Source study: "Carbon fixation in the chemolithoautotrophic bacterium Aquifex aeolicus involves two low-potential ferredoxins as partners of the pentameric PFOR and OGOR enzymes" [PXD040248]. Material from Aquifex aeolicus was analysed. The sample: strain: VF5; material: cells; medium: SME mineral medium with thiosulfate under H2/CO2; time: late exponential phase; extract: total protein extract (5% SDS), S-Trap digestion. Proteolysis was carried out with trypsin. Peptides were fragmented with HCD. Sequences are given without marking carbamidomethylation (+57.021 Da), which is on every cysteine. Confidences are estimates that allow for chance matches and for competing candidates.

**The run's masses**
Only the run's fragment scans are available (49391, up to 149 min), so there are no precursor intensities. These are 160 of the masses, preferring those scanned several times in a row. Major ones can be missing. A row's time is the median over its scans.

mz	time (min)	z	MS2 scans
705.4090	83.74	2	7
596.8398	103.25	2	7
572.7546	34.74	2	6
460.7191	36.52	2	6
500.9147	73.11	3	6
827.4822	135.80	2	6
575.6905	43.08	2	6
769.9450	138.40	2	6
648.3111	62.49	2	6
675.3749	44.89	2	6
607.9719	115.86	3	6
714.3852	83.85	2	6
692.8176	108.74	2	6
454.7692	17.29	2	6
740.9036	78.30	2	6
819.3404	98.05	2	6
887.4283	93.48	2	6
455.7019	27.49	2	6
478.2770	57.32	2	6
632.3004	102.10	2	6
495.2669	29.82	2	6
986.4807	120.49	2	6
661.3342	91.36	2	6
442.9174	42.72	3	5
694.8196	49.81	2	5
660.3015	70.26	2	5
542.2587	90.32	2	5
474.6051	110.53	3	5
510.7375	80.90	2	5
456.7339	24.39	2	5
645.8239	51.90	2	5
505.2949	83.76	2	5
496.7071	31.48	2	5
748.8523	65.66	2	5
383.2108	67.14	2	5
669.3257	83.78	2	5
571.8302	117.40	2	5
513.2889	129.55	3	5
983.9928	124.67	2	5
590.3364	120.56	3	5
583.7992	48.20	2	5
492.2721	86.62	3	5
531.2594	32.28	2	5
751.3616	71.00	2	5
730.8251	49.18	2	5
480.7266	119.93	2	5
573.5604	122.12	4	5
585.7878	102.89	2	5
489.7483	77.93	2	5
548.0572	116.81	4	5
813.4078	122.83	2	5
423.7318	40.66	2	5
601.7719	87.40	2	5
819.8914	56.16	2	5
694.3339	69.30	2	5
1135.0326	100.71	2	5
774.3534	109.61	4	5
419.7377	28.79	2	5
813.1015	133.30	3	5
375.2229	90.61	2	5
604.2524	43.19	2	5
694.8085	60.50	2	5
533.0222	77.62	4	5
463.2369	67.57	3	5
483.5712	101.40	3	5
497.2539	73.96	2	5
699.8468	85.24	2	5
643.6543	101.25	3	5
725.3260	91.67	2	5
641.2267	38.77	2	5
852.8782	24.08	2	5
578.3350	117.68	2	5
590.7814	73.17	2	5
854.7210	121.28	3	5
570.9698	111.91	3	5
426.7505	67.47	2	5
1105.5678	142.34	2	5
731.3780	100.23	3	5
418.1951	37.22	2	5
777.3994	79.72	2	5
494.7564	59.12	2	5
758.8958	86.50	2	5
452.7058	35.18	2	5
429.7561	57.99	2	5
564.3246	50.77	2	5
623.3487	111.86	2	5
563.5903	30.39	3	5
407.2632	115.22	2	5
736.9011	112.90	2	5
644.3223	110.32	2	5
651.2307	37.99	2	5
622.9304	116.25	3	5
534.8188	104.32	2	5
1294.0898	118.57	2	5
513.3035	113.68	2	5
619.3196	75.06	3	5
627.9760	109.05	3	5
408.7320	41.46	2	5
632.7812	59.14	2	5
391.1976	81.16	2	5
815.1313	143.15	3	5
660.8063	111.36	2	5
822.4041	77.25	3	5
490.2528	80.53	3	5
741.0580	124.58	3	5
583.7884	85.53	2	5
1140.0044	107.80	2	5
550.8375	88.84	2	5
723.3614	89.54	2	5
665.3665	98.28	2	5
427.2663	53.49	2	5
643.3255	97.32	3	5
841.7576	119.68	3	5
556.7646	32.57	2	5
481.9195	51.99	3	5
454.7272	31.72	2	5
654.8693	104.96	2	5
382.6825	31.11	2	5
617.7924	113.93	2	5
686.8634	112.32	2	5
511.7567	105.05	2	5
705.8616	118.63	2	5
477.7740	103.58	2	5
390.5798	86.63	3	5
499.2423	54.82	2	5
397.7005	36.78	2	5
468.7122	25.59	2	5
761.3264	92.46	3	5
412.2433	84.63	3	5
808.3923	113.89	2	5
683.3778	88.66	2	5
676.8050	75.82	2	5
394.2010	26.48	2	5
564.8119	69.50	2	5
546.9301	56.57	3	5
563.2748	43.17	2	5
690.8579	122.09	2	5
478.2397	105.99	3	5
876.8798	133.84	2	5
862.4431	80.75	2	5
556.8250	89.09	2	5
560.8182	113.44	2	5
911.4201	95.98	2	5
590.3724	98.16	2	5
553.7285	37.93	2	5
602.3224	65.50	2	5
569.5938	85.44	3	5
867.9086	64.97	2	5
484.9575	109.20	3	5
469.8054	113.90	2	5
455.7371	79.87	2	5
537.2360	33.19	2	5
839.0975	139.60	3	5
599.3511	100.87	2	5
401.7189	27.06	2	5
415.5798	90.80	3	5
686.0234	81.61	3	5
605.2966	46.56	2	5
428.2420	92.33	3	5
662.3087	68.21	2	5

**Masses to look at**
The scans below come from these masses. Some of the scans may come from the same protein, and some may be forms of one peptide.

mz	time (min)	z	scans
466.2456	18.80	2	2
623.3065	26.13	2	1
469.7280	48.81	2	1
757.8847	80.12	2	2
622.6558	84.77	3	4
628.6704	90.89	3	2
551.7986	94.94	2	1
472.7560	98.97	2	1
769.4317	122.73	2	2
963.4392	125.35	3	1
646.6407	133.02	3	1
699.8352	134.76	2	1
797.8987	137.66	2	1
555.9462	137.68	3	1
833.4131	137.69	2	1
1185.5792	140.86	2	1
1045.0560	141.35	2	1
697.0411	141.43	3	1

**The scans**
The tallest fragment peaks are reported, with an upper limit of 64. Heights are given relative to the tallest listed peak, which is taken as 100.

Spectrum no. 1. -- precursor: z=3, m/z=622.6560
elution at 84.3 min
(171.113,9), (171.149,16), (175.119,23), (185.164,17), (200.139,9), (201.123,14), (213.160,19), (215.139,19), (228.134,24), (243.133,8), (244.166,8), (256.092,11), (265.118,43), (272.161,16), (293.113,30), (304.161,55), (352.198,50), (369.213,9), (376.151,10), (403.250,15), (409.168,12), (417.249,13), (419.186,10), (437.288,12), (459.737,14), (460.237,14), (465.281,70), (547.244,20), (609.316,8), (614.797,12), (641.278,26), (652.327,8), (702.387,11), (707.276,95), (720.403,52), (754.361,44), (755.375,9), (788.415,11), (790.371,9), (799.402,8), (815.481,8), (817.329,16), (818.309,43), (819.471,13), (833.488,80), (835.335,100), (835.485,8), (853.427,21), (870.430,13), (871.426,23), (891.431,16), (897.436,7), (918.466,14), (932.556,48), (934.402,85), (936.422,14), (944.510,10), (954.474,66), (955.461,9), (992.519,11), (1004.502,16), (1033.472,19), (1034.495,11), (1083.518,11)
Fragment annotation:
- 171.113: internal-GI
- 175.119: y1
- 185.164: internal-IV-28
- 200.139: internal-VQ-28
- 213.160: internal-IV
- 215.139: b2
- 228.134: internal-VQ
- 272.161: internal-TGI
- 304.161: y2
- 352.198: b3
- 369.213: internal-IPTG
- 409.168: y6-18^2+
- 417.249: b8^2+
- 419.186: y3
- 437.288: a4
- 465.281: b4
- 547.244: y4
- 702.387: b7-18
- 707.276: y5
- 720.403: b7
- 815.481: b8-18
- 817.329: y6-18
- 818.309: y6-17
- 833.488: b8
- 835.335: y6
- 932.556: b9
- 934.402: y7
- 1033.472: y8
Suggested sequence: ITHIPTGIVVQCQDER
Assignment confidence: secure

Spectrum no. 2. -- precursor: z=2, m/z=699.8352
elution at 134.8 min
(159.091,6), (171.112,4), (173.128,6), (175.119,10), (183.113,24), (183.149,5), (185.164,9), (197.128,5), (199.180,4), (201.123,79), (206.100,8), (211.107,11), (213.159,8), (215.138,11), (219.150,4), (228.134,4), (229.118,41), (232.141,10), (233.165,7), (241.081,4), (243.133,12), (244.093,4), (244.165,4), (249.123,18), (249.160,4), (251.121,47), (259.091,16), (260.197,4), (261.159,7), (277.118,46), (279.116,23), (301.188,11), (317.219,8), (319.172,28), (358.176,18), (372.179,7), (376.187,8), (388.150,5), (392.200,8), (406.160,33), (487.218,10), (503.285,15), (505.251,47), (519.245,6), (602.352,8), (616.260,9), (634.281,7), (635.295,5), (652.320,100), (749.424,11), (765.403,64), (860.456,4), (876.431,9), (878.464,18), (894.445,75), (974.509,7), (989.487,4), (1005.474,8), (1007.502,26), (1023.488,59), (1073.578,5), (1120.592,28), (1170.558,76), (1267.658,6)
Fragment annotation:
- 159.091: imm. W
- 175.119: y1
- 201.123: a2
- 211.107: b2-18
- 215.138: internal-EI-28
- 229.118: b2
- 232.141: y2
- 233.165: internal-IF-28
- 241.081: internal-EE-18
- 243.133: internal-EI
- 249.123: internal-FE-28
- 259.091: internal-EE
- 261.159: internal-IF
- 277.118: internal-FE
- 319.172: y3
- 358.176: b3-18
- 372.179: internal-EEI
- 376.187: b3
- 388.150: internal-FEE-18
- 406.160: internal-FEE
- 487.218: b4-18
- 505.251: y4
- 519.245: internal-FEEI
- 616.260: b5-18
- 635.295: y5-17
- 652.320: y5
- 765.403: y6
- 894.445: y7
- 1005.474: y8-18
- 1023.488: y8
- 1170.558: y9
Suggested sequence: EVFEEIFWSGR
Assignment confidence: secure

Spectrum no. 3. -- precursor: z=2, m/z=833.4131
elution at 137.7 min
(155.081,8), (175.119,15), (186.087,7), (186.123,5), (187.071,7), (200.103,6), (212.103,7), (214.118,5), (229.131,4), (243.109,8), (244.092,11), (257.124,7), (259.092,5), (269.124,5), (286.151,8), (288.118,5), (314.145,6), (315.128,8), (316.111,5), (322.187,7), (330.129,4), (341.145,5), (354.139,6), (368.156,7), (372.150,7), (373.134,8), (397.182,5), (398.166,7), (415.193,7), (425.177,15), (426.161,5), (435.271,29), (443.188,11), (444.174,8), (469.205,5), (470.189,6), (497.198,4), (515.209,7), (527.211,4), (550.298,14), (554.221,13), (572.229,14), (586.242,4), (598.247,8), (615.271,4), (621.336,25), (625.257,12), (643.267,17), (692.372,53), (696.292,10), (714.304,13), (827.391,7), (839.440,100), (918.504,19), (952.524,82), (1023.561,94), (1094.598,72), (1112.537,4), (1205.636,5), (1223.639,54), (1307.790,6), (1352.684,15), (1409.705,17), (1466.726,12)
Fragment annotation:
- 175.119: y1
- 186.087: internal-GAG
- 187.071: internal-GE
- 200.103: b3
- 229.131: a4
- 243.109: internal-GAGG
- 244.092: internal-GGE
- 257.124: b4
- 259.092: internal-EE
- 286.151: a5
- 314.145: b5
- 315.128: internal-AGGE
- 316.111: internal-GEE
- 322.187: y2
- 330.129: internal-EEA
- 373.134: internal-GGEE
- 415.193: a6
- 425.177: b6-18
- 435.271: y3
- 443.188: b6
- 550.298: y4
- 554.221: b7-18
- 572.229: b7
- 615.271: a8
- 621.336: y5
- 625.257: b8-18
- 643.267: b8
- 692.372: y6
- 696.292: b9-18
- 714.304: b9
- 827.391: b10
- 839.440: y7
- 952.524: y8
- 1023.561: y9
- 1094.598: y10
- 1205.636: y11-18
- 1223.639: y11
- 1352.684: y12
- 1409.705: y13
- 1466.726: y14
Suggested sequence: AGAGGEEAALFAADLFR
Assignment confidence: secure

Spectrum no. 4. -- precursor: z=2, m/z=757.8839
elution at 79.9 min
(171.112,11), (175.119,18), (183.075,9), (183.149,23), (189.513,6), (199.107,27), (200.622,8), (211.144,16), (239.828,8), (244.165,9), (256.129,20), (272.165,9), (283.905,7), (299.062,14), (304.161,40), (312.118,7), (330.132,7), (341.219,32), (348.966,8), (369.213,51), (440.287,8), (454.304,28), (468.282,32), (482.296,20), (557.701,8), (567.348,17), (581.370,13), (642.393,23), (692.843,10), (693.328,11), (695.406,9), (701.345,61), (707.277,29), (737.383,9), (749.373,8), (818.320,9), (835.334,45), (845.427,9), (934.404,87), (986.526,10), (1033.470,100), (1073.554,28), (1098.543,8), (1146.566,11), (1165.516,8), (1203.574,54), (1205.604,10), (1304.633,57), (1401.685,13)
Compared with scan 1, the neutral mass is about 351.19 Da lighter. Shared peaks include scan 1's y1, y2, y5, y6, y7 and y8. Moved by the same mass: scan 1's b7 to 369.213 (b4 here), b8 to 482.296 (b5 here), b9 to 581.370 (b6 here).
Fragment annotation:
- 171.112: internal-GI
- 175.119: y1
- 183.149: a2
- 199.107: internal-PT
- 211.144: b2
- 256.129: internal-PTG
- 304.161: y2
- 341.219: a4
- 369.213: b4
- 440.287: internal-IVVQ
- 454.304: a5
- 468.282: internal-PTGIV
- 482.296: b5
- 567.348: internal-PTGIVV
- 581.370: b6
- 701.345: y12^2+
- 707.277: y5
- 749.373: p-17^2+
- 835.334: y6
- 934.404: y7
- 1033.470: y8
- 1146.566: y9
- 1203.574: y10
- 1304.633: y11
- 1401.685: y12
Suggested sequence: IPTGIVVQCQDER
Assignment confidence: secure

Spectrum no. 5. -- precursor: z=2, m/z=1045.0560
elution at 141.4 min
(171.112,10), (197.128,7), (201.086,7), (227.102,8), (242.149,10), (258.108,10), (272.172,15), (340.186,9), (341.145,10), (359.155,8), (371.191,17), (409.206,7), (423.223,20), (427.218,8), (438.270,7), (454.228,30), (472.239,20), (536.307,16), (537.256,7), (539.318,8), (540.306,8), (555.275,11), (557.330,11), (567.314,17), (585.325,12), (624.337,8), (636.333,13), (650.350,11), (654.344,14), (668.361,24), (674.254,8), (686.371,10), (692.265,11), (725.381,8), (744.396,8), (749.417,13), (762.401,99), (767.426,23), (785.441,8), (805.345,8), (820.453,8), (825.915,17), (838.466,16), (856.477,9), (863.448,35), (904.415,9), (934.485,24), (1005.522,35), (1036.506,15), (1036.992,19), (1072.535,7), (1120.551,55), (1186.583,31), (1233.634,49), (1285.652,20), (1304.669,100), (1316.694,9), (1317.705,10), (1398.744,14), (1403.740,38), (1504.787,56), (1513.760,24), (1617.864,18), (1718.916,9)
Fragment annotation:
- 171.112: b2
- 201.086: internal-AE
- 227.102: internal-PE
- 242.149: b3
- 258.108: internal-GAE
- 340.186: internal-PEL
- 359.155: internal-GAET
- 371.191: b4
- 423.223: y3
- 454.228: b5-18
- 472.239: b5
- 536.307: y4
- 557.330: a6
- 567.314: b6-18
- 585.325: b6
- 668.361: b7-18
- 686.371: b7
- 744.396: y6-18
- 762.401: y6
- 767.426: b8-18
- 785.441: b8
- 838.466: b9-18
- 856.477: b9
- 863.448: y7
- 934.485: y8
- 1005.522: y9
- 1120.551: y10
- 1233.634: y11
- 1304.669: y12
- 1403.740: y13
- 1504.787: y14
- 1617.864: y15
- 1718.916: y16
Suggested sequence: LGAETLTVALDAATPELFEK
Assignment confidence: secure

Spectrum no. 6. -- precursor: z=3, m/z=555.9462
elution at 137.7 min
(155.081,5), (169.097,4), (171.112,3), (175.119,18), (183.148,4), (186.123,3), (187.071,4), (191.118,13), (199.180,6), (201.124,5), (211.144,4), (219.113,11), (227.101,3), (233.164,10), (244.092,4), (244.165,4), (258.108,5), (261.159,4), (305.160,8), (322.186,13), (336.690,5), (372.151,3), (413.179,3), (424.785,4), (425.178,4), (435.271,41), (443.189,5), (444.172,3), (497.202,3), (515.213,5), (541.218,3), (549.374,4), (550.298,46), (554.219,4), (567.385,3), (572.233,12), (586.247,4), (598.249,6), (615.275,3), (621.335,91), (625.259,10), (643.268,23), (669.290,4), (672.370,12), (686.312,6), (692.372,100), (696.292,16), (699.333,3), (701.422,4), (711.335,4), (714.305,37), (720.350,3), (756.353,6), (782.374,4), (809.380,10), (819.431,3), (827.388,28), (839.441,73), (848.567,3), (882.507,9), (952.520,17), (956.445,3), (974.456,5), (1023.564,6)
The same neutral mass as scan 3, in a different charge state and at about the same time. Shared peaks include scan 3's y2, y3, y4, y5, y6, y7, y8 and y9.
Fragment annotation:
- 175.119: y1
- 187.071: internal-GE
- 191.118: internal-FA-28
- 219.113: internal-FA
- 233.164: internal-LF-28
- 244.092: internal-GGE
- 258.108: internal-AAD
- 261.159: internal-LF
- 305.160: y2-17
- 322.186: y2
- 425.178: b6-18
- 435.271: y3
- 443.189: b6
- 550.298: y4
- 554.219: b7-18
- 572.233: b7
- 615.275: a8
- 621.335: y5
- 625.259: b8-18
- 643.268: b8
- 686.312: a9
- 692.372: y6
- 696.292: b9-18
- 714.305: b9
- 809.380: b10-18
- 827.388: b10
- 839.441: y7
- 952.520: y8
- 956.445: b11-18
- 974.456: b11
- 1023.564: y9
Suggested sequence: AGAGGEEAALFAADLFR
Assignment confidence: secure

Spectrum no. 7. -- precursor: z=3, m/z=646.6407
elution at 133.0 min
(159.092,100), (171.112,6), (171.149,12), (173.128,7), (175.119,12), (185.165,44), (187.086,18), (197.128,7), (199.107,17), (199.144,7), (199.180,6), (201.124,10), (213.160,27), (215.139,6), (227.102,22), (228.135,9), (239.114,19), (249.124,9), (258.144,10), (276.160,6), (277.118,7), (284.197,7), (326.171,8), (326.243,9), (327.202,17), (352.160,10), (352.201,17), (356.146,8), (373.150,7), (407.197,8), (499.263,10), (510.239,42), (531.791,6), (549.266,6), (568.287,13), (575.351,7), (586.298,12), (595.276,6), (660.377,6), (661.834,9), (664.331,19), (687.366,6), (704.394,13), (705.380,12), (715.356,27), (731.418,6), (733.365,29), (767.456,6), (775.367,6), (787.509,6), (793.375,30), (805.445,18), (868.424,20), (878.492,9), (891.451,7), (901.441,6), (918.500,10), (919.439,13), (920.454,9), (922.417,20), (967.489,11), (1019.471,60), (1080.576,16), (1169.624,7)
Fragment annotation:
- 159.092: imm. W
- 173.128: internal-SL-28
- 199.107: internal-PE-28
- 201.124: internal-SL
- 227.102: internal-PE
- 239.114: b2
- 258.144: y2-18
- 352.201: b3
- 356.146: internal-PEE
- 407.197: y3
- 499.263: b4
- 510.239: y9^2+
- 568.287: b5-18
- 586.298: b5
- 664.331: y6
- 715.356: b6-18
- 733.365: b6
- 775.367: y7-18
- 793.375: y7
- 891.451: a7
- 901.441: b7-18
- 919.439: b7
- 922.417: y8
- 1019.471: y9
Suggested sequence: THLFSFWPEEGSLMEK
Assignment confidence: secure

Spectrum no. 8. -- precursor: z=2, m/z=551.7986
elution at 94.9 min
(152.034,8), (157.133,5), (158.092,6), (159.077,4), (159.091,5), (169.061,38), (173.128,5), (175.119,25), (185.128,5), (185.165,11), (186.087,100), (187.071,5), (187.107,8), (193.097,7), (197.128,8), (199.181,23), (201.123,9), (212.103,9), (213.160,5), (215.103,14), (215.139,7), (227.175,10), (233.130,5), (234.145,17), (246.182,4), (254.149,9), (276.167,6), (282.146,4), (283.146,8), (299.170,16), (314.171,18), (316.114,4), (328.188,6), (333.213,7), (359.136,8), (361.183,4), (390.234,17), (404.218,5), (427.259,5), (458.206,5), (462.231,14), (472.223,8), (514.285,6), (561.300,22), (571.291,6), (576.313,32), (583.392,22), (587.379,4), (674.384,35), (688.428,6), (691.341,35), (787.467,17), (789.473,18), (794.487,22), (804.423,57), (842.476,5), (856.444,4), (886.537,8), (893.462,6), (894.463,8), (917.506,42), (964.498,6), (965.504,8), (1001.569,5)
Fragment annotation:
- 158.092: a2
- 159.091: imm. W
- 169.061: b2-17
- 186.087: b2
- 187.107: internal-VS
- 199.181: internal-II-28
- 227.175: internal-II
- 234.145: y2
- 282.146: b3-17
- 299.170: b3
- 333.213: y3
- 359.136: internal-DWG
- 390.234: y4
- 458.206: internal-DWGV
- 514.285: y9-18^2+
- 576.313: y5
- 691.341: y6
- 804.423: y7
- 917.506: y8
Suggested sequence: GQIIDWGVSK
Assignment confidence: secure

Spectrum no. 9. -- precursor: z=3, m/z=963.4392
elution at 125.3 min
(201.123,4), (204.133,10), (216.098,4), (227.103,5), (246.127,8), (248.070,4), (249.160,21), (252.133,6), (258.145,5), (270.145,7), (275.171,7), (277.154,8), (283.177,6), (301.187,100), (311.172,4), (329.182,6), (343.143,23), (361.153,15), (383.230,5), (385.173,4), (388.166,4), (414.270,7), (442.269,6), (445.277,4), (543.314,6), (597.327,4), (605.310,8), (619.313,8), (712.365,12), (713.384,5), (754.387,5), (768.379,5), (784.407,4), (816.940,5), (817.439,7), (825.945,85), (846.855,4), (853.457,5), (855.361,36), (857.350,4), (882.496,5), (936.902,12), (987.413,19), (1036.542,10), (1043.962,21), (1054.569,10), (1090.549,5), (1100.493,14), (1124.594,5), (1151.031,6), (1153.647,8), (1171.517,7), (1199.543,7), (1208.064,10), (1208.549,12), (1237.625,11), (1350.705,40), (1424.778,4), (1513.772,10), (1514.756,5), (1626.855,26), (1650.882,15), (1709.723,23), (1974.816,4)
Fragment annotation:
- 201.123: b2
- 258.145: y2-17
- 275.171: y2
- 311.172: internal-INT-18
- 329.182: internal-INT
- 343.143: b3-18
- 361.153: b3
- 388.166: internal-CIN
- 442.269: internal-INTL
- 445.277: y4
- 605.310: y5
- 768.379: y6
- 784.407: b7-18
- 846.855: y15-17^2+
- 855.361: y15^2+
- 936.902: y16^2+
- 987.413: y17^2+
- 1043.962: y18^2+
- 1100.493: y9
- 1151.031: y20^2+
- 1171.517: y10
- 1199.543: y21-17^2+
- 1208.064: y21^2+
- 1709.723: y15
Suggested sequence: LSCINTLLTYPSGCHATCAYCGLQK
Assignment confidence: probable
Probable second peptide in the scan: YIPEGTIVHNIEFIPGK/2 at m/z 964.02, with y2 204.133, b2 277.154, y3 301.187, y4 414.270, y9 1054.569, b13 1513.772, b14 1626.855, y15 1650.882

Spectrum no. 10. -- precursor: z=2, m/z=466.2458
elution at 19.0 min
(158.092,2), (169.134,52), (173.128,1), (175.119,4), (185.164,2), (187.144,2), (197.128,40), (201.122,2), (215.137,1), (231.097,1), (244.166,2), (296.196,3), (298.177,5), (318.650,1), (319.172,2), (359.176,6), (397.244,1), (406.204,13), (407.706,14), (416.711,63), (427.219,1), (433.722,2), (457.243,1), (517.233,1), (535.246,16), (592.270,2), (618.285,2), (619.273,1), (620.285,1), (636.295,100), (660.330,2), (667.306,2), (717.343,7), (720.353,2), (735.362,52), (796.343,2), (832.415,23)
Fragment annotation:
- 158.092: y1-17
- 169.134: a2
- 173.128: internal-VT-28
- 175.119: y1
- 197.128: b2
- 201.122: internal-VT
- 231.097: internal-TE
- 296.196: b3
- 298.177: internal-PVT
- 318.650: y6^2+
- 319.172: y3
- 359.176: y7-18^2+
- 397.244: b4
- 406.204: y4
- 407.706: y8-18^2+
- 416.711: y8^2+
- 427.219: internal-PVTE
- 457.243: p-18^2+
- 517.233: y5-18
- 535.246: y5
- 618.285: y6-18
- 619.273: y6-17
- 636.295: y6
- 735.362: y7
- 832.415: y8
Suggested sequence: VPVTESSGR
Assignment confidence: secure

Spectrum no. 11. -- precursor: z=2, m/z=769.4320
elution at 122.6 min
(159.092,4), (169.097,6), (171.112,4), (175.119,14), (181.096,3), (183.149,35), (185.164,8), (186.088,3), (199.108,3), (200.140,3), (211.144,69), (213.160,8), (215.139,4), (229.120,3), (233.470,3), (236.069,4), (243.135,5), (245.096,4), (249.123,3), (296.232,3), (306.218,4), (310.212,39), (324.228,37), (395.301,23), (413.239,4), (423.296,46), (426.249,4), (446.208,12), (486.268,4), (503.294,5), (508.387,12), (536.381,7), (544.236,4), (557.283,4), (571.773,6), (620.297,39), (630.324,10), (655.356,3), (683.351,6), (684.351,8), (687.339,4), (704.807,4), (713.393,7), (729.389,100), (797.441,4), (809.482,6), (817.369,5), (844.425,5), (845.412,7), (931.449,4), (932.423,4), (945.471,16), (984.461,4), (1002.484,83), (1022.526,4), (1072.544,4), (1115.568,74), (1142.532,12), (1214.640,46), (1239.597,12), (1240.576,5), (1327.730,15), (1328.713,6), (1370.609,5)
Fragment annotation:
- 171.112: internal-LG
- 175.119: y1
- 183.149: a2
- 185.164: internal-IV-28
- 211.144: b2
- 213.160: internal-IV
- 215.139: internal-TI
- 296.232: a3
- 306.218: b3-18
- 310.212: internal-PIV
- 324.228: b3
- 395.301: a4
- 423.296: b4
- 486.268: y4-17
- 503.294: y4
- 508.387: a5
- 536.381: b5
- 655.356: y12-18^2+
- 729.389: y6
- 809.482: b8
- 844.425: y7
- 945.471: y8
- 1002.484: y9
- 1115.568: y10
- 1214.640: y11
- 1327.730: y12
Suggested sequence: LPIVLGTDPENTIR
Assignment confidence: secure

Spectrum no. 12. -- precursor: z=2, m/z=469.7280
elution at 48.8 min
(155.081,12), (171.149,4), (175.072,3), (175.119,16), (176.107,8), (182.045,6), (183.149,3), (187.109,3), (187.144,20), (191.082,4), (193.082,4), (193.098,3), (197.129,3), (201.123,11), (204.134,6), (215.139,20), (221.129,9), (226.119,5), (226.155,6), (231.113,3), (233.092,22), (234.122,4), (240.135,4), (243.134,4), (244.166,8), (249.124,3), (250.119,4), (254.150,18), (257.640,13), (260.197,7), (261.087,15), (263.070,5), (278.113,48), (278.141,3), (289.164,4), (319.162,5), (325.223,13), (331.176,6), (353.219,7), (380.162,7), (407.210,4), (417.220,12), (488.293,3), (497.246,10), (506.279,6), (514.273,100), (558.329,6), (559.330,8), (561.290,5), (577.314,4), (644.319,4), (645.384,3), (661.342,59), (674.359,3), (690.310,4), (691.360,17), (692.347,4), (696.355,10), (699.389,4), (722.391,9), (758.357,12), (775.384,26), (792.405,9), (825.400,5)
Fragment annotation:
- 175.119: y1
- 226.119: internal-PQ
- 249.124: y4-17^2+
- 250.119: a2
- 257.640: y4^2+
- 261.087: b2-17
- 278.113: b2
- 289.164: y2
- 331.176: y5^2+
- 417.220: y3
- 497.246: y4-17
- 514.273: y4
- 644.319: y5-17
- 661.342: y5
- 758.357: y6-17
- 775.384: y6
Suggested sequence: YNFPQNR
Assignment confidence: secure

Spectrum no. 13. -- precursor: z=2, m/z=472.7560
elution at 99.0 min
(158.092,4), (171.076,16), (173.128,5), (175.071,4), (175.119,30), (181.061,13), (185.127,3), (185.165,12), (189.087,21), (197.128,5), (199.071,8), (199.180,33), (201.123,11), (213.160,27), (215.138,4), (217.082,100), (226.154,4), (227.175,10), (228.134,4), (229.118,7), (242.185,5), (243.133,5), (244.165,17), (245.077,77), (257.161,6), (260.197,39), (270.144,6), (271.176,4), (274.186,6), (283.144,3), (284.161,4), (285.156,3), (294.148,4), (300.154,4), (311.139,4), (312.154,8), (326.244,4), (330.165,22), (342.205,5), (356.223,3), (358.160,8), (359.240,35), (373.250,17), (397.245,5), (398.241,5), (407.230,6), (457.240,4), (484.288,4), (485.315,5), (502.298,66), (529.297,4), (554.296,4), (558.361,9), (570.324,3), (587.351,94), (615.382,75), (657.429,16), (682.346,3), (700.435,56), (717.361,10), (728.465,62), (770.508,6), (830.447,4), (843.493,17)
Fragment annotation:
- 158.092: y1-17
- 175.119: y1
- 185.127: internal-AL
- 199.180: internal-II-28
- 201.123: internal-ID-28
- 215.138: internal-EI-28
- 217.082: a2
- 227.175: internal-II
- 229.118: internal-ID
- 243.133: internal-EI
- 245.077: b2
- 271.176: y2-17
- 300.154: internal-IDA
- 330.165: a3
- 342.205: y6-17^2+
- 358.160: b3
- 359.240: y3
- 457.240: y4-17
- 570.324: y5-17
- 587.351: y5
- 700.435: y6
Suggested sequence: DEIIDALR
Assignment confidence: probable

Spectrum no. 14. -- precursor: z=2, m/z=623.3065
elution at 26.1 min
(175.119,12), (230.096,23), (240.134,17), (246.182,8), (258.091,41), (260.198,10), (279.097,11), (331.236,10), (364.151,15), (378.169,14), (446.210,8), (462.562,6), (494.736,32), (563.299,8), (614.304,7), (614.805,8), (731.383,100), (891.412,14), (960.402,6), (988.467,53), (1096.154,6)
Fragment annotation:
- 175.119: y1
- 230.096: internal-PC-28
- 240.134: b2-18
- 258.091: internal-PC
- 446.210: y7^2+
- 494.736: y8^2+
- 563.299: y4
- 614.304: p-18^2+
- 614.805: p-18^2+ isotope
- 731.383: y6
- 891.412: y7
- 988.467: y8
Suggested sequence: EKPCPAPQYR
Assignment confidence: secure

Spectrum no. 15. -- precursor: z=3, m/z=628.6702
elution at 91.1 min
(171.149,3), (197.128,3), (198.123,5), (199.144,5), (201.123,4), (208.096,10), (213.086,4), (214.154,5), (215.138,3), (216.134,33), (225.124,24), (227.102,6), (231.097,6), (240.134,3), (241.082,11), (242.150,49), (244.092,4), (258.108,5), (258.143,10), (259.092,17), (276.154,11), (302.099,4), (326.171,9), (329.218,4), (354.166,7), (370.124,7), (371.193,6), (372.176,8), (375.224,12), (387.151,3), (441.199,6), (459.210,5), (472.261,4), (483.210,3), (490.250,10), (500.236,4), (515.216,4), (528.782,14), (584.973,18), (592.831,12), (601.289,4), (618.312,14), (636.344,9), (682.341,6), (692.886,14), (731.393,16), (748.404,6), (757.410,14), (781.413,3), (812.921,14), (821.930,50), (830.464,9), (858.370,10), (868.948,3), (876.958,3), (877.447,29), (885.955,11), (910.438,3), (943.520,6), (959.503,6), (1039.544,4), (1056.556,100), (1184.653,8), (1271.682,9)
Fragment annotation:
- 198.123: internal-SK-18
- 201.123: internal-LS
- 214.154: a2
- 216.134: internal-SK
- 225.124: b2-17
- 227.102: internal-PE
- 231.097: internal-EE-28
- 241.082: internal-EE-18
- 242.150: b2
- 244.092: internal-QD
- 258.108: internal-QE
- 258.143: y2-18
- 259.092: internal-EE
- 276.154: y2
- 326.171: internal-PEV
- 329.218: internal-LSK
- 354.166: b3-17
- 371.193: b3
- 372.176: internal-EEL
- 375.224: y3
- 387.151: internal-QEE
- 459.210: internal-EELS
- 483.210: b4-17
- 490.250: y4
- 500.236: b4
- 528.782: y9^2+
- 592.831: y10^2+
- 601.289: y5-17
- 618.312: y5
- 636.344: y11^2+
- 682.341: b6-18
- 692.886: y12^2+
- 731.393: y6
- 748.404: y13-18^2+
- 757.410: y13^2+
- 812.921: y14-18^2+
- 821.930: y14^2+
- 830.464: y7
- 876.958: y15-18^2+
- 877.447: y15-17^2+
- 885.955: y15^2+
- 959.503: y8
- 1056.556: y9
- 1184.653: y10
- 1271.682: y11
Suggested sequence: LQEELSKPEVIQDVEK
Assignment confidence: secure

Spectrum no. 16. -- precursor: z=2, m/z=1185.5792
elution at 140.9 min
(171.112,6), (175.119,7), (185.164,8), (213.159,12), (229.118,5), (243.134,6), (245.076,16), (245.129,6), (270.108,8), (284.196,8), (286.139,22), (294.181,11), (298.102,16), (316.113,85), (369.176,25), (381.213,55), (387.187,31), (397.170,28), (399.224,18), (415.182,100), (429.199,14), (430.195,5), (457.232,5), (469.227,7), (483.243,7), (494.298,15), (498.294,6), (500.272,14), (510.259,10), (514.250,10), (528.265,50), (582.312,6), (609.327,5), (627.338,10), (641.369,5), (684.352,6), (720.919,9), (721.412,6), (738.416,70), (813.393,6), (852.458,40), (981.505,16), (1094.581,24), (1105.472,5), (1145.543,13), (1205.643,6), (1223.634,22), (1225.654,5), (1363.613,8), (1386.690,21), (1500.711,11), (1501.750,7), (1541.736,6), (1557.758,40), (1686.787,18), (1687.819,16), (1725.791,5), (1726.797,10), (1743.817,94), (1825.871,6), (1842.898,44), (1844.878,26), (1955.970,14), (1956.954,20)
Fragment annotation:
- 171.112: internal-AV
- 185.164: internal-VI-28
- 213.159: internal-VI
- 243.134: internal-EL
- 245.076: b2
- 245.129: internal-PF
- 284.196: internal-AVI
- 286.139: internal-DAV
- 294.181: y2
- 298.102: b3-18
- 316.113: b3
- 381.213: y3
- 387.187: a4
- 397.170: b4-18
- 399.224: internal-DAVI
- 415.182: b4
- 494.298: y4
- 500.272: a5
- 510.259: b5-18
- 528.265: b5
- 609.327: b6-18
- 627.338: b6
- 641.369: y5
- 684.352: b7
- 738.416: y6
- 813.393: b8
- 852.458: y7
- 981.505: y8
- 1094.581: y9
- 1223.634: y10
- 1386.690: y11
- 1557.758: y13
- 1686.787: y14
- 1725.791: y15-18
- 1726.797: y15-17
- 1743.817: y15
- 1825.871: y16-17
- 1842.898: y16
- 1955.970: y17
Suggested sequence: EDAVIVGEGNYELENPFISFK
Assignment confidence: secure

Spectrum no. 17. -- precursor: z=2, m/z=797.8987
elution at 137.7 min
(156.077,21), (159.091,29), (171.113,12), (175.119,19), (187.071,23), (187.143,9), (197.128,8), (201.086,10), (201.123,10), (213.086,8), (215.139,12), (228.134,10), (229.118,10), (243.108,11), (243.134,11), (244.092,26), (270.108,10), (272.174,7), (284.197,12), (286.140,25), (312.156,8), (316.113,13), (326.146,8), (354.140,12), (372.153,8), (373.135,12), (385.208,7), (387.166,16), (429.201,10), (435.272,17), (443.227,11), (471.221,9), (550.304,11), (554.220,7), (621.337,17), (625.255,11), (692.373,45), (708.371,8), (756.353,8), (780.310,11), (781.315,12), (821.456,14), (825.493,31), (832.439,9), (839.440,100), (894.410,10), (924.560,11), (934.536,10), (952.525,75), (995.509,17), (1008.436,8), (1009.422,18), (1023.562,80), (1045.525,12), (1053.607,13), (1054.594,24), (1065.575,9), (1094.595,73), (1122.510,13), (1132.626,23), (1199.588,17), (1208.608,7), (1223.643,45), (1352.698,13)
Compared with scan 3, this peptide measures about 71.03 Da lighter. Shared peaks include that scan's y5, y6, y7, y8, y9, y10, y11 and y12. Moved by the same mass: scan 3's b6 to 372.153 (b5 here), b10 to 756.353 (b9 here).
Fragment annotation:
- 175.119: y1
- 187.071: internal-GE
- 201.086: internal-EA
- 201.123: internal-DL-28
- 229.118: internal-DL
- 243.108: b4
- 244.092: internal-GGE
- 316.113: internal-GEE
- 354.140: b5-18
- 372.153: b5
- 373.135: internal-GGEE
- 385.208: internal-EAAL
- 435.272: y3
- 550.304: y4
- 554.220: b7-18
- 621.337: y5
- 625.255: b8-18
- 692.373: y6
- 756.353: b9
- 839.440: y7
- 952.525: y8
- 1023.562: y9
- 1094.595: y10
- 1223.643: y11
- 1352.698: y12
Suggested sequence: GAGGEEAALFAADLFR
Assignment confidence: secure

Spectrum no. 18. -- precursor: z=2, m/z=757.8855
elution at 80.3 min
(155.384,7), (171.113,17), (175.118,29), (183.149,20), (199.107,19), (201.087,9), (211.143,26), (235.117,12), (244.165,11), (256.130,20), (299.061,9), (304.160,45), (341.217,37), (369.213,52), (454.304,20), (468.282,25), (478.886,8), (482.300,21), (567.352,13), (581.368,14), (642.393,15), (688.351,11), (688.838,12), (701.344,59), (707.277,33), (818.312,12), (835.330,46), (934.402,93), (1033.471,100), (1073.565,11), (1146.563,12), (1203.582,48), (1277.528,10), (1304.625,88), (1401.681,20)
Same precursor as scan 4 and at about the same time. Shared peaks include scan 4's y6, y7, y8, y9, y10, y11, y12 and y12^2+.
Fragment annotation:
- 171.113: internal-GI
- 175.118: y1
- 183.149: a2
- 199.107: internal-PT
- 211.143: b2
- 256.130: internal-PTG
- 304.160: y2
- 341.217: a4
- 369.213: b4
- 454.304: a5
- 468.282: internal-PTGIV
- 482.300: b5
- 567.352: internal-PTGIVV
- 581.368: b6
- 701.344: y12^2+
- 707.277: y5
- 818.312: y6-17
- 835.330: y6
- 934.402: y7
- 1033.471: y8
- 1146.563: y9
- 1203.582: y10
- 1304.625: y11
- 1401.681: y12
Suggested sequence: IPTGIVVQCQDER
Assignment confidence: secure

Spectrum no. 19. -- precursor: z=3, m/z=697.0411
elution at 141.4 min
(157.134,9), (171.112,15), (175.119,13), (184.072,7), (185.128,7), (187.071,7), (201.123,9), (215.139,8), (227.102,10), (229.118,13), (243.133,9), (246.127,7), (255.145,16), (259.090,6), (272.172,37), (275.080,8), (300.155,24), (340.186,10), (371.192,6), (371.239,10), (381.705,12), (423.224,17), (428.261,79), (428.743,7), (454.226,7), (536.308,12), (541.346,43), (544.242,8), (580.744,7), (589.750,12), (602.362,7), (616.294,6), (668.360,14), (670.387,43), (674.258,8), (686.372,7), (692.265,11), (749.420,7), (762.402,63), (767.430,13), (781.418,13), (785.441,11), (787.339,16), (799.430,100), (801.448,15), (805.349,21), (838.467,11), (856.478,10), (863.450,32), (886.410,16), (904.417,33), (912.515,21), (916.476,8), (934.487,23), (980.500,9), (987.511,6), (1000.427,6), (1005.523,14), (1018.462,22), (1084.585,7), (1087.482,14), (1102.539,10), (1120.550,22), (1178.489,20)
Same neutral mass as scan 5, at another charge and at about the same time. Shared peaks include scan 5's b9, y3, y4, y6, y7, y8, y9 and y10.
Fragment annotation:
- 171.112: b2
- 300.155: internal-ALD
- 340.186: internal-PEL
- 371.192: b4
- 381.705: y6^2+
- 423.224: y3
- 454.226: b5-18
- 536.308: y4
- 616.294: internal-PELFE
- 668.360: b7-18
- 686.372: b7
- 762.402: y6
- 767.430: b8-18
- 785.441: b8
- 838.467: b9-18
- 856.478: b9
- 863.450: y7
- 916.476: y8-18
- 934.487: y8
- 987.511: y9-18
- 1005.523: y9
- 1084.585: b11
- 1102.539: y10-18
- 1120.550: y10
Suggested sequence: LGAETLTVALDAATPELFEK
Assignment confidence: secure

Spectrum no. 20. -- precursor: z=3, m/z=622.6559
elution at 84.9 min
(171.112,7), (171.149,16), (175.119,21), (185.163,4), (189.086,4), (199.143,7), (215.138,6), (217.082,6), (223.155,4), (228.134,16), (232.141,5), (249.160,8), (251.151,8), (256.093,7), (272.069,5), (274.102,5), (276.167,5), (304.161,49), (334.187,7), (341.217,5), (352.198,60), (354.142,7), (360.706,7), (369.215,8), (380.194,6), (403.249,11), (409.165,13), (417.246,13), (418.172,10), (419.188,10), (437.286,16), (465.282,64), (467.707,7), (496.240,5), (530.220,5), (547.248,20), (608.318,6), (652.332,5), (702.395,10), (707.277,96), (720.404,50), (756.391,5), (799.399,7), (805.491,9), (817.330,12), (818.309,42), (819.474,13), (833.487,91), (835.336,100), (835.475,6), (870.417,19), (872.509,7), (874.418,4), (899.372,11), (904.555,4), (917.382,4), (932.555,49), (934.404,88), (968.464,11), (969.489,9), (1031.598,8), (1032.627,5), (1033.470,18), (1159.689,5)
Same precursor as scan 1. Shared peaks include that scan's y1, y2, y3, y4, y5, y6, y7 and y8.
Fragment annotation:
- 171.112: internal-GI
- 171.149: internal-VV-28
- 175.119: y1
- 199.143: internal-VV
- 215.138: b2
- 223.155: internal-HI-28
- 228.134: internal-VQ
- 251.151: internal-HI
- 304.161: y2
- 334.187: b3-18
- 352.198: b3
- 354.142: y5^2+
- 360.706: b7^2+
- 369.215: internal-IPTG
- 409.165: y6-18^2+
- 417.246: b8^2+
- 418.172: y6^2+
- 419.188: y3
- 437.286: a4
- 465.282: b4
- 467.707: y7^2+
- 530.220: y4-17
- 547.248: y4
- 702.395: b7-18
- 707.277: y5
- 720.404: b7
- 805.491: a8
- 817.330: y6-18
- 818.309: y6-17
- 833.487: b8
- 835.336: y6
- 904.555: a9
- 917.382: y7-17
- 932.555: b9
- 934.404: y7
- 1033.470: y8
- 1159.689: b11
Suggested sequence: ITHIPTGIVVQCQDER
Assignment confidence: secure

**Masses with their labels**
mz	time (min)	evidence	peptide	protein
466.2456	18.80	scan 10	VPVTESSGR	prfA
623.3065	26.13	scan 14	EKPCPAPQYR	Radical SAM core domain-containing protein (O67770)
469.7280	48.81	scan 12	YNFPQNR	prfA
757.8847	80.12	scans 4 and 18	IPTGIVVQCQDER	prfA
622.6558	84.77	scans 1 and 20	ITHIPTGIVVQCQDER	prfA
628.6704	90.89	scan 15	LQEELSKPEVIQDVEK	prfA
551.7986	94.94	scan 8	GQIIDWGVSK	Radical SAM core domain-containing protein (O67770)
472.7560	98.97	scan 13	DEIIDALR	prfA
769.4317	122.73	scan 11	LPIVLGTDPENTIR	aq_1075
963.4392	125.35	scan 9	LSCINTLLTYPSGCHATCAYCGLQK	Radical SAM core domain-containing protein (O67770)
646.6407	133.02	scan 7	THLFSFWPEEGSLMEK	Radical SAM core domain-containing protein (O67770)
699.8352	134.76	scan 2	EVFEEIFWSGR	Radical SAM core domain-containing protein (O67770)
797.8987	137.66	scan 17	GAGGEEAALFAADLFR	prfA
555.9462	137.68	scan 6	AGAGGEEAALFAADLFR	prfA
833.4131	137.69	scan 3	AGAGGEEAALFAADLFR	prfA
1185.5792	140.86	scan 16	EDAVIVGEGNYELENPFISFK	aq_1075
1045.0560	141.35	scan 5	LGAETLTVALDAATPELFEK	Radical SAM core domain-containing protein (O67770)
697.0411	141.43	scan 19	LGAETLTVALDAATPELFEK	Radical SAM core domain-containing protein (O67770)

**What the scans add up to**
- Scans 1, 3, 4, 6, 10, 12, 13, 15, 17, 18 and 20: 8 peptides of Peptide chain release factor 1 (prfA, O67032). These scans cover residues 20-35, 120-136, 190-198, 248-263, 312-318 and 340-347 of its 362 residues.
- Scans 2, 5, 7, 8, 9, 14 and 19: 6 peptides of Radical SAM core domain-containing protein (aq_1958, O67770). These scans cover residues 42-66, 154-173, 233-258 and 283-303 of its 372 residues.
- Scans 11 and 16: 2 peptides of Uncharacterized protein aq_1075 (aq_1075, O67169). These scans cover residues 7-20 and 107-127 of its 165 residues.